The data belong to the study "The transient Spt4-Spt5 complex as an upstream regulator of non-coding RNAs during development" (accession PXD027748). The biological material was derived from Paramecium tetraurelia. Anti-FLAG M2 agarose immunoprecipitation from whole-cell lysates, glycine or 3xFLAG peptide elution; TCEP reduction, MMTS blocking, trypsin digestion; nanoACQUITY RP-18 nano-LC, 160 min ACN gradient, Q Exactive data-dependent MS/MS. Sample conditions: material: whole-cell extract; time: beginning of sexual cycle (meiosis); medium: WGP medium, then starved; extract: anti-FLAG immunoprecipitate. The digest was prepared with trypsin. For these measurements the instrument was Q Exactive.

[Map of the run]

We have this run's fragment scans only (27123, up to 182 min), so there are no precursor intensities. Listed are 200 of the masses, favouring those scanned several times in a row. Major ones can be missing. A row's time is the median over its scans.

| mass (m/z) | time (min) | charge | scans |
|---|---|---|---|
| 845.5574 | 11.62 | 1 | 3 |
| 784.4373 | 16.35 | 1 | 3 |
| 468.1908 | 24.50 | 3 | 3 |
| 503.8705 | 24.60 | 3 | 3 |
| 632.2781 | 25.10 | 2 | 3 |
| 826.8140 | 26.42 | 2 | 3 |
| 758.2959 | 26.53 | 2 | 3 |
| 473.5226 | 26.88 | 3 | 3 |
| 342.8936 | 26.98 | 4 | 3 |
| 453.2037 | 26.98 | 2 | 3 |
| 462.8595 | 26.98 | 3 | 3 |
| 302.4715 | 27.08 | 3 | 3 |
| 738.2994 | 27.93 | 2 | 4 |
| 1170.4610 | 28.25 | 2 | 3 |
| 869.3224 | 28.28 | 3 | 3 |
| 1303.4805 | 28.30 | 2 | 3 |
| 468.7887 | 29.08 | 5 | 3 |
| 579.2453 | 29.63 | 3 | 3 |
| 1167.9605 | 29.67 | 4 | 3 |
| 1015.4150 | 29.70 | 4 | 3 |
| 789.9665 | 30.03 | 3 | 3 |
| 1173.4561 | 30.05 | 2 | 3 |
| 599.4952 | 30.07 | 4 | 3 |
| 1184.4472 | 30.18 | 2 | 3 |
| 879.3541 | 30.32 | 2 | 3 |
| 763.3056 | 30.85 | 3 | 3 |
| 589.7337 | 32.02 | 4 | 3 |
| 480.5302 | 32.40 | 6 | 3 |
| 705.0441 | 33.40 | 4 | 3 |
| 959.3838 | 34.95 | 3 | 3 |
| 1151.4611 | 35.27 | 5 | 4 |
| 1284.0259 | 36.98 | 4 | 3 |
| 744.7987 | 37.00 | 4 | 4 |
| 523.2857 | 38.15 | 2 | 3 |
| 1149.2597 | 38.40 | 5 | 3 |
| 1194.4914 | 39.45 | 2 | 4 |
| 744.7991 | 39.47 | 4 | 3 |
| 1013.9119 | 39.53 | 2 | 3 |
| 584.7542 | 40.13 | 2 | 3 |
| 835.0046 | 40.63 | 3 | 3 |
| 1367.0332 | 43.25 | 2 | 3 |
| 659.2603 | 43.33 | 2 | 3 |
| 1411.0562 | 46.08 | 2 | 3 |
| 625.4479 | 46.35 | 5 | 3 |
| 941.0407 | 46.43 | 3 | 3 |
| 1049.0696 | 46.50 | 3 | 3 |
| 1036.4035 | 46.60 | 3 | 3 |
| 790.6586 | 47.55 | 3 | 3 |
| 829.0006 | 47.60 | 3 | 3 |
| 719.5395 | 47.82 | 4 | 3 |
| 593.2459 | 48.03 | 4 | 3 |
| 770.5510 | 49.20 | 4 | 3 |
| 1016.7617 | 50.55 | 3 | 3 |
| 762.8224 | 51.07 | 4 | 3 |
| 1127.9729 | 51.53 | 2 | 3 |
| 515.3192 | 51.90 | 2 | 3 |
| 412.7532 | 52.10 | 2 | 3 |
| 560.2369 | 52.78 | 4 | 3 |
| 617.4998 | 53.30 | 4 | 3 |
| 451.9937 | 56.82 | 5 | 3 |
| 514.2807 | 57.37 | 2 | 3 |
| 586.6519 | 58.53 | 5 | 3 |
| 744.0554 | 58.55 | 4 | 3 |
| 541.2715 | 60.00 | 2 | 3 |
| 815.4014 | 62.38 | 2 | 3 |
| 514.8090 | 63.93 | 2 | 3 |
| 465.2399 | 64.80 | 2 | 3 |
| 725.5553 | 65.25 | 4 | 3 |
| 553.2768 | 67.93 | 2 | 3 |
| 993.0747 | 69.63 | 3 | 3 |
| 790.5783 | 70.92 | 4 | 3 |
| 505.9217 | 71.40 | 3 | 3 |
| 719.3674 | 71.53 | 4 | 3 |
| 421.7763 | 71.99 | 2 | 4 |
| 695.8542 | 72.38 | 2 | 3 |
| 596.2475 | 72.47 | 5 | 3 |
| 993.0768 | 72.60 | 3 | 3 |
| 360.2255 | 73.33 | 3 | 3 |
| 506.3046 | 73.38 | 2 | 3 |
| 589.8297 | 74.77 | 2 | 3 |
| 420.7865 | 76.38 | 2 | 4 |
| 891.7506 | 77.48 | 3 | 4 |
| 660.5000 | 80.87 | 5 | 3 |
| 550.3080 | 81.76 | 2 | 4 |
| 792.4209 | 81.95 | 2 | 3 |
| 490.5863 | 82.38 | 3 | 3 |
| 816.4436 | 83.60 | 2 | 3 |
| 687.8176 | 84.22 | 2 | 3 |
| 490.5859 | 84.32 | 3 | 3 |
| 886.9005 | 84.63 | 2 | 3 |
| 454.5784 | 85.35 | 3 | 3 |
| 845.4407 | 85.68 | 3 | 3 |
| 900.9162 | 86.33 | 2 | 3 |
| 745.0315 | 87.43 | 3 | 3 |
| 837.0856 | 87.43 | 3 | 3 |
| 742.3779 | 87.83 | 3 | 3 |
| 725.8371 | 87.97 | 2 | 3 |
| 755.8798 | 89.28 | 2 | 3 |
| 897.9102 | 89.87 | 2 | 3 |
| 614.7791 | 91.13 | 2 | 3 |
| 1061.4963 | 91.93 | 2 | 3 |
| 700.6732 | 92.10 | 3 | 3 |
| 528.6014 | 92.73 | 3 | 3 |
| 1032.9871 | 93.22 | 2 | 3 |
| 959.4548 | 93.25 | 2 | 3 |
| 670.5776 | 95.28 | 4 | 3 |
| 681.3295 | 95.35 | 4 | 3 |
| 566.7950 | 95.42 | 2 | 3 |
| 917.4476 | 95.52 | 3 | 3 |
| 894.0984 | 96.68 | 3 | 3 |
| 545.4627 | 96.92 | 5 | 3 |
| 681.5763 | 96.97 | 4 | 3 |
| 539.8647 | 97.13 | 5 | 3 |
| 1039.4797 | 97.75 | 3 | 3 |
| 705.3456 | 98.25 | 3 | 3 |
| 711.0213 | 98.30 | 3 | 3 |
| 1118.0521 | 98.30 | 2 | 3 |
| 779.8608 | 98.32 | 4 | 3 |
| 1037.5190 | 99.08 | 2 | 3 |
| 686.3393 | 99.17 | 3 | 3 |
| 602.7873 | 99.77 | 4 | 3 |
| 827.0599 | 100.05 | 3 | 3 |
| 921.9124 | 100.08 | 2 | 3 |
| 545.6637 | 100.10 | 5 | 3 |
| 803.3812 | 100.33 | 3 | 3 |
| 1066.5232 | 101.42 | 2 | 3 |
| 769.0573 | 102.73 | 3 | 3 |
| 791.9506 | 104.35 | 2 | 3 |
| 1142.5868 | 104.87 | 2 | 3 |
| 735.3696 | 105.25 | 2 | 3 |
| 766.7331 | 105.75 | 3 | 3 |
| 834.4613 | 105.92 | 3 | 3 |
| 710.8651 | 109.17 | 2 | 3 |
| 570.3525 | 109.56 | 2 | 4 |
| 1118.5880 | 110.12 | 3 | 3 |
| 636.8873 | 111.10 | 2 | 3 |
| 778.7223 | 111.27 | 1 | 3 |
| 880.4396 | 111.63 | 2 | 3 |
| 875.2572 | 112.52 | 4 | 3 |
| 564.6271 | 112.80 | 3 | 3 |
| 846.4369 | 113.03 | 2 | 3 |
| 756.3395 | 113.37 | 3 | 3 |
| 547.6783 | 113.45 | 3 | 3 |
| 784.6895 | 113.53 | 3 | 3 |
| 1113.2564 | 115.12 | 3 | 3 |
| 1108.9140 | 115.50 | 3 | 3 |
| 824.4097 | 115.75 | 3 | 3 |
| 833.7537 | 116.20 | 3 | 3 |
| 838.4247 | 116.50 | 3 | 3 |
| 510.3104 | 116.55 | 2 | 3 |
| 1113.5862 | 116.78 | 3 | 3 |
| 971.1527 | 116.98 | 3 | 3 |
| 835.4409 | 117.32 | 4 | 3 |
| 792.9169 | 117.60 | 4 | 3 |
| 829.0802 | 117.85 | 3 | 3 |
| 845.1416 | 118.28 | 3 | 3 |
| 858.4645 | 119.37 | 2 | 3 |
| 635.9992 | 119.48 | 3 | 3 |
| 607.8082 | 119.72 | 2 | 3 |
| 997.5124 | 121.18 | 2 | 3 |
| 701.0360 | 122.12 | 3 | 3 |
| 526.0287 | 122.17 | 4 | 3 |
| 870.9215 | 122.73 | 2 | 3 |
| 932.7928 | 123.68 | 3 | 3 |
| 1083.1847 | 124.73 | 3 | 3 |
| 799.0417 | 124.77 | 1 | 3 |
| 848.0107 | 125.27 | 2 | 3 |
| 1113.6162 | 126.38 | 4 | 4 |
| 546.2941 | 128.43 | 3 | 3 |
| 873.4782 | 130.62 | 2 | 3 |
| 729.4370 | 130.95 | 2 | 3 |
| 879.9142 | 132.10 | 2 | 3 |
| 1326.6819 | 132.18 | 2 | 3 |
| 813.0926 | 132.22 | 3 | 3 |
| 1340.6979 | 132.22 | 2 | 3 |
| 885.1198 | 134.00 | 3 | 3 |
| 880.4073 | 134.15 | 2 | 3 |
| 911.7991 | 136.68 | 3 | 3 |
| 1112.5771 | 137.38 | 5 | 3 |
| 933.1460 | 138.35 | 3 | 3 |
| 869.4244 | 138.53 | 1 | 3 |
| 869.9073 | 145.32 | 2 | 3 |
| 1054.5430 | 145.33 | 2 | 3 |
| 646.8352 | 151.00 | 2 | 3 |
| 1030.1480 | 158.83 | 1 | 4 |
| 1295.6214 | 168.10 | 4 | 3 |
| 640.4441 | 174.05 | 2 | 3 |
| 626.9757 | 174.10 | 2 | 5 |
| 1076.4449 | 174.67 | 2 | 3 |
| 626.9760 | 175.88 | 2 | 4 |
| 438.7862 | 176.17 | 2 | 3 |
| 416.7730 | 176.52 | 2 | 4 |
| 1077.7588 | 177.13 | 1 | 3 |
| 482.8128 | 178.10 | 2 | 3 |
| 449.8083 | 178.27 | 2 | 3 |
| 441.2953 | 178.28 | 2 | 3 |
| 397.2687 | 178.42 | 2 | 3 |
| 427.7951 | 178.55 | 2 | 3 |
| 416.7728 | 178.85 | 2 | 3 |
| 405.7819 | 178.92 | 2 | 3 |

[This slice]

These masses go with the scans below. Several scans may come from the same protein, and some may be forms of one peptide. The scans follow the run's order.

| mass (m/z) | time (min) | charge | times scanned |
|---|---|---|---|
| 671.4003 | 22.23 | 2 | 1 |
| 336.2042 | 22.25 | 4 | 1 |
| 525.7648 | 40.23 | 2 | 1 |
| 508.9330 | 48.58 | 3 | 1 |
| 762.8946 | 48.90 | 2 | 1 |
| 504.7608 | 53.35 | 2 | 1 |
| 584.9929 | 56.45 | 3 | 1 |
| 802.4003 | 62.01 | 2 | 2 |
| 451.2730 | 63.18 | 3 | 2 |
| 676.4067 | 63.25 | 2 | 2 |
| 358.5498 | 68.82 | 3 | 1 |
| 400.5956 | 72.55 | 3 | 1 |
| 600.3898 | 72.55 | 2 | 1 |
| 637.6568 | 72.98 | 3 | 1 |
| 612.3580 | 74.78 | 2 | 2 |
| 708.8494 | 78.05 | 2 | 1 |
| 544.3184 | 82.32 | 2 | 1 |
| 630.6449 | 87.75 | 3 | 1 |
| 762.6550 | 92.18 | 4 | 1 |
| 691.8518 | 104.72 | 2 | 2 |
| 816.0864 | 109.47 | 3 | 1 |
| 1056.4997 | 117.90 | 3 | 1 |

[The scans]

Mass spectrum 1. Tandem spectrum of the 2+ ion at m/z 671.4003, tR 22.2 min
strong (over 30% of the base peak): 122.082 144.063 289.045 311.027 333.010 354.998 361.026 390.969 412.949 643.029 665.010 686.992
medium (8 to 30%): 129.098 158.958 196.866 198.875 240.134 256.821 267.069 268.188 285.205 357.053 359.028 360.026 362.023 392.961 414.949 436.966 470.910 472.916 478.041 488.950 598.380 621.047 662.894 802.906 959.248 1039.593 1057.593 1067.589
Interpretation: KRPVQQTTQKK
Est. probability: 0.60
What each peak is:
| m/z | ion |
|---|---|
| 285.205 | b2 |
| 662.894 | precursor-NH3(2+) |
| 1039.593 | y9-H2O |
| 1057.593 | y9 |
| 1067.589 | b9 |

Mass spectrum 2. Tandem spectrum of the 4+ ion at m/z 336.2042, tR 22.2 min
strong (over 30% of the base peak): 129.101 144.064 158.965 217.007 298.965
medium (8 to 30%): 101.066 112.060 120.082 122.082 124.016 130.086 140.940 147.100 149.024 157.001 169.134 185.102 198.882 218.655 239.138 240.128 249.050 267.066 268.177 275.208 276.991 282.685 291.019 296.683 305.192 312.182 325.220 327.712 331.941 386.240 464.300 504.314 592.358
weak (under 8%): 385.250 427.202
Interpretation: KRPVQQTTQKK
Est. probability: 0.90
What each peak is:
| m/z | ion |
|---|---|
| 129.101 | y1-H2O |
| 130.086 | y1-NH3 |
| 268.177 | b2-NH3 |
| 275.208 | y2 |
| 296.683 | b5-NH3(2+) |
| 305.192 | b5(2+) |
| 386.240 | y3-NH3 |
| 464.300 | b4-NH3 |
| 504.314 | y4 |
| 592.358 | b5-NH3 |

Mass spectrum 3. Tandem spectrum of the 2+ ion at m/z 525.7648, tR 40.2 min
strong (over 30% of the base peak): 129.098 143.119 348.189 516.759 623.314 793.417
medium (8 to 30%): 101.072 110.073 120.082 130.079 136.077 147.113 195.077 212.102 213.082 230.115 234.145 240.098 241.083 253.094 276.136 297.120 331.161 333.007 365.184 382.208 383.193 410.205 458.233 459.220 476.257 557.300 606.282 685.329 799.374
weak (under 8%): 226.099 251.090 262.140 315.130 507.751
Interpretation: QEGIFQNSK
Est. probability: 0.99
What each peak is:
| m/z | ion |
|---|---|
| 101.072 | a1 |
| 120.082 | immonium F |
| 147.113 | y1 |
| 230.115 | a2 |
| 234.145 | y2 |
| 240.098 | b2-H2O |
| 241.083 | b2-NH3 |
| 276.136 | int FQ |
| 297.120 | b3-H2O |
| 315.130 | b3 |
| 331.161 | y3-NH3 |
| 348.189 | y3 |
| 410.205 | b4-H2O |
| 458.233 | y4-H2O |
| 459.220 | y4-NH3 |
| 516.759 | precursor-H2O(2+) |
| 623.314 | y5 |
| 685.329 | b6-H2O |
| 793.417 | y7 |
| 799.374 | b7-H2O |

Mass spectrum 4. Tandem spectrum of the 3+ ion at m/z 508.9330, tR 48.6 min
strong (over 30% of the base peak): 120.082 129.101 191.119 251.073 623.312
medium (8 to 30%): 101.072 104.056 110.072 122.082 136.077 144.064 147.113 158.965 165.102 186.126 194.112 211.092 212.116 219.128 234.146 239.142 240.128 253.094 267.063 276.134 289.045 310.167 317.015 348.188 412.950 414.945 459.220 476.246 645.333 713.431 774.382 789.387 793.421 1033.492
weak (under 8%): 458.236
Relative to scan 3, the neutral mass is about 474.26 Da heavier. Recurring here: that scan's y1, y2, y3, y5 and y7. Moved by the same mass: that scan's b3 to 789.387 (b7 here).
Interpretation: AFQKQEGIFQNSK
Est. probability: 0.99
What each peak is:
| m/z | ion |
|---|---|
| 101.072 | immonium Q |
| 120.082 | immonium F |
| 129.101 | y1-H2O |
| 147.113 | y1 |
| 191.119 | a2 |
| 234.146 | y2 |
| 276.134 | int FQ |
| 348.188 | y3 |
| 458.236 | b4-NH3 |
| 459.220 | y4-NH3 |
| 476.246 | y4 |
| 623.312 | y5 |
| 645.333 | y11-NH3(2+) |
| 789.387 | b7 |
| 793.421 | y7 |
| 1033.492 | y9-NH3 |

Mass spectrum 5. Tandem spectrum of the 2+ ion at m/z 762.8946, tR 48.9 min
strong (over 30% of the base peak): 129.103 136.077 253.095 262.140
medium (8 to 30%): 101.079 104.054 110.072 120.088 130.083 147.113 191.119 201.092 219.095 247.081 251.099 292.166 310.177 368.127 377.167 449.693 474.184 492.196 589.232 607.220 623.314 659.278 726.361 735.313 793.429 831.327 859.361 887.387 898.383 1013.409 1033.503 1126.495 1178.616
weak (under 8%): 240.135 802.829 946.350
Same neutral mass as scan 4, at another charge and at about the same time. Shared peaks include that scan's y1, y5 and y7.
Interpretation: AFQKQEGIFQNSK
Est. probability: 0.90
What each peak is:
| m/z | ion |
|---|---|
| 129.103 | y1-H2O |
| 147.113 | y1 |
| 191.119 | a2 |
| 623.314 | y5 |
| 793.429 | y7 |
| 1033.503 | y9-NH3 |
| 1178.616 | y10 |

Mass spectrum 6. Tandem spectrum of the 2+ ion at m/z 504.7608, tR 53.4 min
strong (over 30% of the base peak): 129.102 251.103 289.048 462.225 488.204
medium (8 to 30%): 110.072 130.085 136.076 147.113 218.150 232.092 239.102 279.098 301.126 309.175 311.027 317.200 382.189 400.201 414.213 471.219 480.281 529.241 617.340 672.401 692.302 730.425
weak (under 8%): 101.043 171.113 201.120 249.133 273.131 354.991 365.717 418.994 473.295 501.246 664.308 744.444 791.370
Interpretation: DYLHYVAK
Est. probability: 0.99
What each peak is:
| m/z | ion |
|---|---|
| 110.072 | immonium H |
| 129.102 | y1-H2O |
| 130.085 | y1-NH3 |
| 136.076 | immonium Y |
| 147.113 | y1 |
| 171.113 | int VA |
| 201.120 | y2-NH3 |
| 218.150 | y2 |
| 251.103 | a2 |
| 279.098 | b2 |
| 309.175 | y5(2+) |
| 365.717 | y6(2+) |
| 400.201 | int HYV |
| 414.213 | int YLH |
| 480.281 | y4 |
| 501.246 | a4 |
| 529.241 | b4 |
| 617.340 | y5 |
| 664.308 | a5 |
| 692.302 | b5 |
| 730.425 | y6 |
| 791.370 | b6 |

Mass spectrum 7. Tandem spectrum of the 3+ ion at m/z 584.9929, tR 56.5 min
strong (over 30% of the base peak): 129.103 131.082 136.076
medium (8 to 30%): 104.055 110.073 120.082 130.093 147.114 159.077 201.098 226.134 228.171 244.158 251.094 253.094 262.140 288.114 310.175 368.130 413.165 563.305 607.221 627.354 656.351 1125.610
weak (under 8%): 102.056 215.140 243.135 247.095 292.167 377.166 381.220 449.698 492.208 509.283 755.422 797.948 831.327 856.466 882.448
Interpretation: SAEIVKPTATVFQHPK
Est. probability: 0.99
What each peak is:
| m/z | ion |
|---|---|
| 102.056 | immonium E |
| 110.073 | immonium H |
| 120.082 | immonium F |
| 129.103 | y1-H2O |
| 131.082 | a2 |
| 147.114 | y1 |
| 159.077 | b2 |
| 288.114 | b3 |
| 381.220 | y3 |
| 509.283 | y4 |
| 563.305 | y10(2+) |
| 627.354 | y11(2+) |
| 656.351 | y5 |
| 755.422 | y6 |
| 797.948 | y14(2+) |
| 856.466 | y7 |
| 1125.610 | y10 |

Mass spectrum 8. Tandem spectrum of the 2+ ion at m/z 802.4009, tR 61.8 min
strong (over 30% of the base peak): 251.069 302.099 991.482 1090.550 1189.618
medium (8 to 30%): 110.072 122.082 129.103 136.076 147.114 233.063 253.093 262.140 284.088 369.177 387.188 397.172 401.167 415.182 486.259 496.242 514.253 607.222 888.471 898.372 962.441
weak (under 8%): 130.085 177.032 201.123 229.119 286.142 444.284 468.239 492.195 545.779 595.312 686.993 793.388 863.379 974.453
Interpretation: EGDIVVCGQCRPLSK
Est. probability: 0.99
What each peak is:
| m/z | ion |
|---|---|
| 129.103 | y1-H2O |
| 130.085 | y1-NH3 |
| 147.114 | y1 |
| 201.123 | int LS |
| 229.119 | int DI |
| 284.088 | b3-H2O |
| 286.142 | int GDI |
| 302.099 | b3 |
| 387.188 | a4 |
| 397.172 | b4-H2O |
| 415.182 | b4 |
| 444.284 | y4 |
| 486.259 | a5 |
| 496.242 | y9(2+) |
| 514.253 | b5 |
| 545.779 | y10(2+) |
| 595.312 | y11(2+) |
| 793.388 | precursor-H2O(2+) |
| 888.471 | y8 |
| 974.453 | y9-NH3 |
| 991.482 | y9 |
| 1090.550 | y10 |
| 1189.618 | y11 |

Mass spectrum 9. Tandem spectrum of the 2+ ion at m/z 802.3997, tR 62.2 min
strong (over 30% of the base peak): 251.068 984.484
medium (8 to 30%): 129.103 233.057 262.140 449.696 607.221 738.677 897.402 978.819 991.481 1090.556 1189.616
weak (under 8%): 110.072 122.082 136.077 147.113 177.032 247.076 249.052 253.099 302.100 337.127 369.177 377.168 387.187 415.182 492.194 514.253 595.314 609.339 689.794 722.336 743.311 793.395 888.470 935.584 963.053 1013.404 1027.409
Same precursor as scan 8 and at about the same time. Shared peaks include that scan's b4, b5, y1, y8, y9, y10, y11 and y11(2+).
Interpretation: EGDIVVCGQCRPLSK
Est. probability: 0.90
What each peak is:
| m/z | ion |
|---|---|
| 129.103 | y1-H2O |
| 147.113 | y1 |
| 302.100 | b3 |
| 387.187 | a4 |
| 415.182 | b4 |
| 514.253 | b5 |
| 595.314 | y11(2+) |
| 793.395 | precursor-H2O(2+) |
| 888.470 | y8 |
| 991.481 | y9 |
| 1090.556 | y10 |
| 1189.616 | y11 |

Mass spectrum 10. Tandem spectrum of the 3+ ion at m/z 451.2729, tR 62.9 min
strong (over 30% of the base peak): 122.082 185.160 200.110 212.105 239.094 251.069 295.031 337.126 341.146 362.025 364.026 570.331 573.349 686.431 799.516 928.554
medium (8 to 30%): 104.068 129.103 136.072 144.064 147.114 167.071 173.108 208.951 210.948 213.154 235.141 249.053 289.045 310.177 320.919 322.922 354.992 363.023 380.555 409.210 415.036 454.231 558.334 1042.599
Interpretation: VIPNEIIGNVRK
Est. probability: 0.99
What each peak is:
| m/z | ion |
|---|---|
| 129.103 | y1-H2O |
| 147.114 | y1 |
| 341.146 | int PNE |
| 380.555 | y10(3+) |
| 454.231 | int IPNE |
| 570.331 | y10(2+) |
| 573.349 | y5 |
| 686.431 | y6 |
| 799.516 | y7 |
| 928.554 | y8 |
| 1042.599 | y9 |

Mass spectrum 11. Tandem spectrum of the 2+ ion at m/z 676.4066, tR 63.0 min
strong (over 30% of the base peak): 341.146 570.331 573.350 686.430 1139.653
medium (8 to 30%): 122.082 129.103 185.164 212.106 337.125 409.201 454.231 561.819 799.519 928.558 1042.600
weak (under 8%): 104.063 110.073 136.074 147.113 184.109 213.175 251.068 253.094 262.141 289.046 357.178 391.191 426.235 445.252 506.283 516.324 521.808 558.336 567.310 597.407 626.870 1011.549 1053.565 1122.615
The same neutral mass as scan 10, in a different charge state and at about the same time. Shared peaks include scan 10's y1, y5, y6, y7, y8, y9 and y10(2+).
Interpretation: VIPNEIIGNVRK
Est. probability: 0.99
What each peak is:
| m/z | ion |
|---|---|
| 129.103 | y1-H2O |
| 147.113 | y1 |
| 185.164 | a2 |
| 341.146 | int PNE |
| 357.178 | int NEI |
| 454.231 | int IPNE |
| 516.324 | y4 |
| 521.808 | y9(2+) |
| 561.819 | y10-NH3(2+) |
| 567.310 | int PNEII |
| 570.331 | y10(2+) |
| 573.350 | y5 |
| 626.870 | y11(2+) |
| 686.430 | y6 |
| 799.519 | y7 |
| 928.558 | y8 |
| 1042.600 | y9 |
| 1122.615 | y10-NH3 |
| 1139.653 | y10 |

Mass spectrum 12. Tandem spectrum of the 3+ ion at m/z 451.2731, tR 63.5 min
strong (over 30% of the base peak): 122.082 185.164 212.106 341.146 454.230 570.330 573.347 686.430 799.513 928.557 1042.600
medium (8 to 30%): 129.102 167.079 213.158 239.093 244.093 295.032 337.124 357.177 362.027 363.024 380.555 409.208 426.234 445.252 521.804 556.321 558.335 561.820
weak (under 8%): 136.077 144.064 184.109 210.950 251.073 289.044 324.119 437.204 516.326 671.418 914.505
Same precursor as scan 10. Recurring here: that scan's y5, y6, y7, y8, y9, y10(2+) and y10(3+).
Interpretation: VIPNEIIGNVRK
Est. probability: 0.99
What each peak is:
| m/z | ion |
|---|---|
| 129.102 | y1-H2O |
| 185.164 | a2 |
| 213.158 | b2 |
| 244.093 | int NE |
| 341.146 | int PNE |
| 357.177 | int NEI |
| 380.555 | y10(3+) |
| 454.230 | int IPNE |
| 516.326 | y4 |
| 521.804 | y9(2+) |
| 556.321 | y5-NH3 |
| 561.820 | y10-NH3(2+) |
| 570.330 | y10(2+) |
| 573.347 | y5 |
| 686.430 | y6 |
| 799.513 | y7 |
| 928.557 | y8 |
| 1042.600 | y9 |

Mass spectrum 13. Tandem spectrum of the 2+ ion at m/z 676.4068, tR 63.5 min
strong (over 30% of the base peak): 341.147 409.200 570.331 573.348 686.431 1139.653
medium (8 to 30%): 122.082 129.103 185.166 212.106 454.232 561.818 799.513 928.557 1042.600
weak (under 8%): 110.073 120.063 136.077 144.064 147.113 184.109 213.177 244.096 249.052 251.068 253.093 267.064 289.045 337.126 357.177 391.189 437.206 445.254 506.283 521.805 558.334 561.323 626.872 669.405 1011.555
The same precursor as scan 11. Shared peaks include scan 11's y6, y7, y8, y9, y9(2+), y10, y10(2+) and y11(2+).
Interpretation: VIPNEIIGNVRK
Est. probability: 0.99
What each peak is:
| m/z | ion |
|---|---|
| 129.103 | y1-H2O |
| 147.113 | y1 |
| 185.166 | a2 |
| 341.147 | int PNE |
| 357.177 | int NEI |
| 454.232 | int IPNE |
| 521.805 | y9(2+) |
| 561.323 | y10-H2O(2+) |
| 561.818 | y10-NH3(2+) |
| 570.331 | y10(2+) |
| 573.348 | y5 |
| 626.872 | y11(2+) |
| 669.405 | y6-NH3 |
| 686.431 | y6 |
| 799.513 | y7 |
| 928.557 | y8 |
| 1042.600 | y9 |
| 1139.653 | y10 |

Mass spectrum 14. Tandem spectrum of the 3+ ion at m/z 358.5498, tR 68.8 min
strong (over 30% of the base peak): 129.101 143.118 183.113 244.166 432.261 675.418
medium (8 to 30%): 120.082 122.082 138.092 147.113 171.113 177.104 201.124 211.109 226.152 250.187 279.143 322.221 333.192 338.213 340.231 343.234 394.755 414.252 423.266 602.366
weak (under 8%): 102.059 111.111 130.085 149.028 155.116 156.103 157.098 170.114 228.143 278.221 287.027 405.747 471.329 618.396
Interpretation: EVGLGFKVPK
Est. probability: 0.99
What each peak is:
| m/z | ion |
|---|---|
| 120.082 | immonium F |
| 129.101 | y1-H2O |
| 130.085 | y1-NH3 |
| 147.113 | y1 |
| 201.124 | a2 |
| 211.109 | b2-H2O |
| 244.166 | y2 |
| 333.192 | int GFK |
| 338.213 | y6(2+) |
| 343.234 | y3 |
| 394.755 | y7(2+) |
| 423.266 | y8(2+) |
| 432.261 | int GFKV |
| 471.329 | y4 |
| 618.396 | y5 |
| 675.418 | y6 |

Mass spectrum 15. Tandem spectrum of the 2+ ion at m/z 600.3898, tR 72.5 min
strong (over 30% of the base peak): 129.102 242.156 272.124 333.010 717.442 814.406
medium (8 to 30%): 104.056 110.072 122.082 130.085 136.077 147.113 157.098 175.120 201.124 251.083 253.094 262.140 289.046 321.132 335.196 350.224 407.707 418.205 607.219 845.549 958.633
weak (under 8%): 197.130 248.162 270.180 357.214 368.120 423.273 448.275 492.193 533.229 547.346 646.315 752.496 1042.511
Interpretation: GAILKGIVISTK
Est. probability: 0.99
What each peak is:
| m/z | ion |
|---|---|
| 129.102 | y1-H2O |
| 130.085 | y1-NH3 |
| 147.113 | y1 |
| 248.162 | y2 |
| 270.180 | int GIV |
| 335.196 | y3 |
| 350.224 | y7-H2O(2+) |
| 423.273 | y8(2+) |
| 448.275 | y4 |
| 547.346 | y5 |
| 717.442 | y7 |
| 752.496 | b8 |
| 845.549 | y8 |
| 958.633 | y9 |
Probably mixed in: GVDIPALDQDR/2 at m/z 599.81, with b2 157.098, y1 175.120, b3 272.124, y3 418.205, y4 533.229, y5 646.315, y7 814.406

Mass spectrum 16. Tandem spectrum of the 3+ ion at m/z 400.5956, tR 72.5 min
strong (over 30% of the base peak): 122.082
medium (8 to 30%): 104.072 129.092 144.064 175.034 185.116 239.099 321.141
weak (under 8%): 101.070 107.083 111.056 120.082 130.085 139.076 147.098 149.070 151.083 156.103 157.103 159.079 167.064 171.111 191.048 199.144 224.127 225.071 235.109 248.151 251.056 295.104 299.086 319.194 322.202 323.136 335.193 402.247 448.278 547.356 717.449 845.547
The same neutral mass as scan 15, in a different charge state and at about the same time. The peaks in common include that scan's y3, y4, y7 and y8.
Interpretation: GAILKGIVISTK
Est. probability: 0.90
What each peak is:
| m/z | ion |
|---|---|
| 101.070 | a2 |
| 111.056 | b2-H2O |
| 130.085 | y1-NH3 |
| 322.202 | y6-NH3(2+) |
| 335.193 | y3 |
| 448.278 | y4 |
| 717.449 | y7 |
| 845.547 | y8 |

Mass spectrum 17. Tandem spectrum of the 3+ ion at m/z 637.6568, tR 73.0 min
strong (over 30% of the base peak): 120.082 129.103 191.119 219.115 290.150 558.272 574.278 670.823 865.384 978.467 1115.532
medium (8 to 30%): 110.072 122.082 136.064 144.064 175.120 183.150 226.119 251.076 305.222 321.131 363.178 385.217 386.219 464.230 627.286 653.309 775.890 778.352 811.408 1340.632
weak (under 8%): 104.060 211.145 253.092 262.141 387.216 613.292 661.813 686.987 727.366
Interpretation: AFAAPLPQHLSAQDSAMR
Est. probability: 0.99
What each peak is:
| m/z | ion |
|---|---|
| 110.072 | immonium H |
| 120.082 | immonium F |
| 175.120 | y1 |
| 183.150 | int PL-CO |
| 191.119 | a2 |
| 211.145 | int PL |
| 219.115 | b2 |
| 226.119 | int PQ |
| 290.150 | b3 |
| 363.178 | int PQH |
| 464.230 | y4 |
| 558.272 | y10(2+) |
| 613.292 | y11-H2O(2+) |
| 661.813 | y12-H2O(2+) |
| 670.823 | y12(2+) |
| 727.366 | y13(2+) |
| 775.890 | y14(2+) |
| 778.352 | y7 |
| 811.408 | y15(2+) |
| 865.384 | y8 |
| 978.467 | y9 |
| 1115.532 | y10 |
| 1340.632 | y12 |

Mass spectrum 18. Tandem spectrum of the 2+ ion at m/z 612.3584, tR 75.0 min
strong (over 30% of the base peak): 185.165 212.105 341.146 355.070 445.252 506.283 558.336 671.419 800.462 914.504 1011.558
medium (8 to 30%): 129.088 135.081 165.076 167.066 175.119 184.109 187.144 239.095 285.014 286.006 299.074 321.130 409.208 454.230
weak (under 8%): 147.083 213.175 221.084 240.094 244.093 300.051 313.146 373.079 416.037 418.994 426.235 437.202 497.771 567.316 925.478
Relative to scan 10, this peptide measures about 128.09 Da lighter. Shifted by that mass: scan 10's y5 to 445.252 (y4 here), y6 to 558.336 (y5 here), y7 to 671.419 (y6 here), y8 to 800.462 (y7 here), y9 to 914.504 (y8 here).
Interpretation: VIPNEIIGNVR
Est. probability: 0.99
What each peak is:
| m/z | ion |
|---|---|
| 175.119 | y1 |
| 184.109 | int PN-CO |
| 185.165 | a2 |
| 212.105 | int PN |
| 244.093 | int NE |
| 341.146 | int PNE |
| 445.252 | y4 |
| 454.230 | int IPNE |
| 497.771 | y9-NH3(2+) |
| 506.283 | y9(2+) |
| 558.336 | y5 |
| 567.316 | int PNEII |
| 671.419 | y6 |
| 800.462 | y7 |
| 914.504 | y8 |
| 1011.558 | y9 |

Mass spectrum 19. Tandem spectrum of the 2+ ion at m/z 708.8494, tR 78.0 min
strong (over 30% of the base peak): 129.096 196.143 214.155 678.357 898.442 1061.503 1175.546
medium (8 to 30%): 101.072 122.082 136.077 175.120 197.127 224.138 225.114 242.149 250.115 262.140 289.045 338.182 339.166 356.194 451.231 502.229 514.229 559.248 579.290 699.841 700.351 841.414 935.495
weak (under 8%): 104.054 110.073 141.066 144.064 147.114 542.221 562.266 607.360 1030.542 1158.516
Interpretation: QLNYGYVQFER
Est. probability: 0.99
What each peak is:
| m/z | ion |
|---|---|
| 101.072 | a1 |
| 136.077 | immonium Y |
| 175.120 | y1 |
| 214.155 | a2 |
| 224.138 | b2-H2O |
| 242.149 | b2 |
| 338.182 | b3-H2O |
| 339.166 | b3-NH3 |
| 356.194 | b3 |
| 451.231 | y3 |
| 502.229 | b4-NH3 |
| 559.248 | b5-NH3 |
| 562.266 | y4-NH3 |
| 579.290 | y4 |
| 678.357 | y5 |
| 699.841 | precursor-H2O(2+) |
| 841.414 | y6 |
| 898.442 | y7 |
| 1061.503 | y8 |
| 1158.516 | y9-NH3 |
| 1175.546 | y9 |

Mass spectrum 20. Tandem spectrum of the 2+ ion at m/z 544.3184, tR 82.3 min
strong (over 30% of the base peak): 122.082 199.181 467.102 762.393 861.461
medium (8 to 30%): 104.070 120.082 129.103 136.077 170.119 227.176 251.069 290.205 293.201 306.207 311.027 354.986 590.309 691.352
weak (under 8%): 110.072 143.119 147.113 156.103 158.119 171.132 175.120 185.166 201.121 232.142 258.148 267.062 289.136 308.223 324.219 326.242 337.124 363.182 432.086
Interpretation: LLVATNLMGR
Est. probability: 0.99
What each peak is:
| m/z | ion |
|---|---|
| 175.120 | y1 |
| 199.181 | a2 |
| 227.176 | b2 |
| 232.142 | y2 |
| 326.242 | b3 |
| 363.182 | y3 |
| 590.309 | y5 |
| 691.352 | y6 |
| 762.393 | y7 |
| 861.461 | y8 |

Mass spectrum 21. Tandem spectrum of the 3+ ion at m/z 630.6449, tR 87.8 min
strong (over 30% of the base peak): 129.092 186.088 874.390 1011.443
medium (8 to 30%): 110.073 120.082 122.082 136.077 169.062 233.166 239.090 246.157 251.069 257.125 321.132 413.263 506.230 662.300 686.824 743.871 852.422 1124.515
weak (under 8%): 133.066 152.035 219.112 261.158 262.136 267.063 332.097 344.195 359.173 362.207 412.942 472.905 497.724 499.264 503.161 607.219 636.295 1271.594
Interpretation: GQAFITFIHPDSAEEAR at M+1
Est. probability: 0.99
What each peak is:
| m/z | ion |
|---|---|
| 110.073 | immonium H |
| 120.082 | immonium F |
| 169.062 | b2-NH3 |
| 186.088 | b2 |
| 219.112 | int AF |
| 233.166 | int FI-CO |
| 246.157 | y2 |
| 257.125 | b3 |
| 261.158 | int FI |
| 344.195 | int FIT-H2O |
| 362.207 | int FIT |
| 497.724 | y9-NH3(2+) |
| 499.264 | b5-H2O |
| 506.230 | y9(2+) |
| 636.295 | y11(2+) |
| 662.300 | y6 |
| 686.824 | y12(2+) |
| 852.422 | y15(2+) |
| 874.390 | y8 |
| 1011.443 | y9 |
| 1124.515 | y10 |
| 1271.594 | y11 |

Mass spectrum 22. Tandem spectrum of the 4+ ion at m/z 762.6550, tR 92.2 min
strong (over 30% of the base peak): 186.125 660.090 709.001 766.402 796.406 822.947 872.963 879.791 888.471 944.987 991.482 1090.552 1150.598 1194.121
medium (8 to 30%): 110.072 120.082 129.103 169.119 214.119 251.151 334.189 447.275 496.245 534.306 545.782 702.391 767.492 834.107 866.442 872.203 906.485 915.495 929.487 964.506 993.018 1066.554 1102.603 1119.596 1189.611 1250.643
Interpretation: NVPVHISPAFGPVKEGDIVVCGQCRPLSK at M+1
Est. probability: 0.99
What each peak is:
| m/z | ion |
|---|---|
| 110.072 | immonium H |
| 120.082 | immonium F |
| 129.103 | y1-H2O |
| 186.125 | a2 |
| 214.119 | b2 |
| 251.151 | int HI |
| 334.189 | int PVH |
| 447.275 | int PVHI |
| 496.245 | y9(2+) |
| 534.306 | int PVHIS |
| 545.782 | y10(2+) |
| 796.406 | y23(3+) |
| 834.107 | y24(3+) |
| 866.442 | y16(2+) |
| 872.963 | b17(2+) |
| 879.791 | y25(3+) |
| 888.471 | y8 |
| 915.495 | b9 |
| 929.487 | b18(2+) |
| 964.506 | y18(2+) |
| 991.482 | y9 |
| 993.018 | y19(2+) |
| 1066.554 | y20(2+) |
| 1090.552 | y10 |
| 1119.596 | b11 |
| 1150.598 | y22(2+) |
| 1189.611 | y11 |
| 1194.121 | y23(2+) |
| 1250.643 | y24(2+) |

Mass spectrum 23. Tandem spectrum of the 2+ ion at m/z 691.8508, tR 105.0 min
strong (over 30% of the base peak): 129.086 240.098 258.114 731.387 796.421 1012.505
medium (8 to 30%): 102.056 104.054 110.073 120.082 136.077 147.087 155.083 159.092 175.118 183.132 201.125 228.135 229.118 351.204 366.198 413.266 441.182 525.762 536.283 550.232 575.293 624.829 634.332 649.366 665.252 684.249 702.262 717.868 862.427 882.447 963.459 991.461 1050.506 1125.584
Interpretation: EQISEFLGQFGK
Est. probability: 0.99
What each peak is:
| m/z | ion |
|---|---|
| 102.056 | a1 |
| 120.082 | immonium F |
| 240.098 | b2-H2O |
| 351.204 | y3 |
| 536.283 | y5 |
| 649.366 | y6 |
| 796.421 | y7 |
| 1012.505 | y9 |
| 1125.584 | y10 |

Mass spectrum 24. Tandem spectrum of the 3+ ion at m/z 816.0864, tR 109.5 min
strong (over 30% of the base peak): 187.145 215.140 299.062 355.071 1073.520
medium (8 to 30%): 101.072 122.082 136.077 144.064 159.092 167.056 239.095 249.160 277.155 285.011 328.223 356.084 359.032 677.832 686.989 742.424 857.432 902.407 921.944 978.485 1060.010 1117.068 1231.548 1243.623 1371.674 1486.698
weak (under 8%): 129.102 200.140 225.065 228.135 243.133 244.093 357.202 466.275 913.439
Interpretation: TIIYIENLDQGISEDYLYRK
Est. probability: 0.99
What each peak is:
| m/z | ion |
|---|---|
| 129.102 | y1-H2O |
| 136.077 | immonium Y |
| 187.145 | a2 |
| 200.140 | int NL-CO |
| 215.140 | b2 |
| 228.135 | int NL |
| 243.133 | int IE |
| 244.093 | int EN |
| 249.160 | int IY-CO |
| 277.155 | int IY |
| 328.223 | b3 |
| 466.275 | y3 |
| 677.832 | y11-NH3(2+) |
| 742.424 | y5 |
| 857.432 | y14(2+) |
| 913.439 | y15-NH3(2+) |
| 921.944 | y15(2+) |
| 978.485 | y16(2+) |
| 1060.010 | y17(2+) |
| 1073.520 | y8 |
| 1243.623 | y10 |
| 1371.674 | y11 |
| 1486.698 | y12 |

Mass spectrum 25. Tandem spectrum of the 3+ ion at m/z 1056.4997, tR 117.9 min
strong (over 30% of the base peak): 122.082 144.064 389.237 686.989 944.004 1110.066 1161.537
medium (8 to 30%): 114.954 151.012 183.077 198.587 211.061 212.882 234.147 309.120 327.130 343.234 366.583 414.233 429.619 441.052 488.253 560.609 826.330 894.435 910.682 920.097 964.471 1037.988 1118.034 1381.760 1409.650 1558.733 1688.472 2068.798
Interpretation: no confident match

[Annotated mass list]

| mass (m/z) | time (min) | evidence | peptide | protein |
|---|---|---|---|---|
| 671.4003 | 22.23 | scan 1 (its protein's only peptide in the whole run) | KRPVQQTTQKK (uncertain) | 40S ribosomal protein S26 (A0BJM5), if the peptide is right (rests on one peptide) |
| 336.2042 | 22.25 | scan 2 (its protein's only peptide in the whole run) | KRPVQQTTQKK | 40S ribosomal protein S26 (A0BJM5) (rests on one peptide) |
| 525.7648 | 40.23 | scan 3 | QEGIFQNSK | Small ribosomal subunit protein uS17 N-terminal domain-containing protein (A0BVQ1) |
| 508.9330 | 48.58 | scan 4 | AFQKQEGIFQNSK | Small ribosomal subunit protein uS17 N-terminal domain-containing protein (A0BVQ1) |
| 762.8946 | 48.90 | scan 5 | AFQKQEGIFQNSK | Small ribosomal subunit protein uS17 N-terminal domain-containing protein (A0BVQ1) |
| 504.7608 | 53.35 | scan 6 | DYLHYVAK | Small ribosomal subunit protein uS17 N-terminal domain-containing protein (A0BVQ1) |
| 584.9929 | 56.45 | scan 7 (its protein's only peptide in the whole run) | SAEIVKPTATVFQHPK | 60S ribosomal protein L21 (A0D871) (rests on one peptide) |
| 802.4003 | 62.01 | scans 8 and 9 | EGDIVVCGQCRPLSK | Small ribosomal subunit protein uS17 N-terminal domain-containing protein (A0BVQ1) |
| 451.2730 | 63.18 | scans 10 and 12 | VIPNEIIGNVRK | Small ribosomal subunit protein uS17 N-terminal domain-containing protein (A0BVQ1) |
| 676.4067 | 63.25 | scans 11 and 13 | VIPNEIIGNVRK | Small ribosomal subunit protein uS17 N-terminal domain-containing protein (A0BVQ1) |
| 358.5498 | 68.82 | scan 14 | EVGLGFKVPK | Small ribosomal subunit protein uS17 N-terminal domain-containing protein (A0BVQ1) |
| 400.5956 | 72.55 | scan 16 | GAILKGIVISTK | Small ribosomal subunit protein uS17 N-terminal domain-containing protein (A0BVQ1) |
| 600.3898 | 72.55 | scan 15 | GAILKGIVISTK | Small ribosomal subunit protein uS17 N-terminal domain-containing protein (A0BVQ1) |
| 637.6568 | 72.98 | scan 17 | AFAAPLPQHLSAQDSAMR | Polyadenylate-binding protein (A0EDH3) |
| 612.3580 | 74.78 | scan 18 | VIPNEIIGNVR | Small ribosomal subunit protein uS17 N-terminal domain-containing protein (A0BVQ1) |
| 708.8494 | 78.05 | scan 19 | QLNYGYVQFER | Polyadenylate-binding protein (A0EDH3) |
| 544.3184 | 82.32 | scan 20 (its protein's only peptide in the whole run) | LLVATNLMGR | RNA helicase (A0BPV0) (rests on one peptide) |
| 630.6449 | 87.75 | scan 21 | GQAFITFIHPDSAEEAR at M+1 | Polyadenylate-binding protein (A0EDH3) |
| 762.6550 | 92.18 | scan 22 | NVPVHISPAFGPVKEGDIVVCGQCRPLSK at M+1 | Small ribosomal subunit protein uS17 N-terminal domain-containing protein (A0BVQ1) |
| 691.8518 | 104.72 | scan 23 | EQISEFLGQFGK | Polyadenylate-binding protein (A0EDH3) |
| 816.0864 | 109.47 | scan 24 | TIIYIENLDQGISEDYLYRK | Polyadenylate-binding protein (A0EDH3) |
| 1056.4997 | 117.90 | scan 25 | unknown | - |

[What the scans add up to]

- Scans 3, 4, 5, 6, 8, 9, 10, 11, 12, 13, 14, 15, 16, 18 and 22: 9 peptides of Small ribosomal subunit protein uS17 N-terminal domain-containing protein (GSPATT00032470001, A0BVQ1). These scans cover residues 38-50, 66-75, 97-108, 118-125, 135-163 and 172-183 of its 188 residues.
- Scans 17, 19, 21, 23 and 24: 5 peptides of Polyadenylate-binding protein (GSPATT00004209001, A0EDH3). These scans cover residues 25-44, 67-83, 150-160, 205-222 and 368-379 of its 627 residues.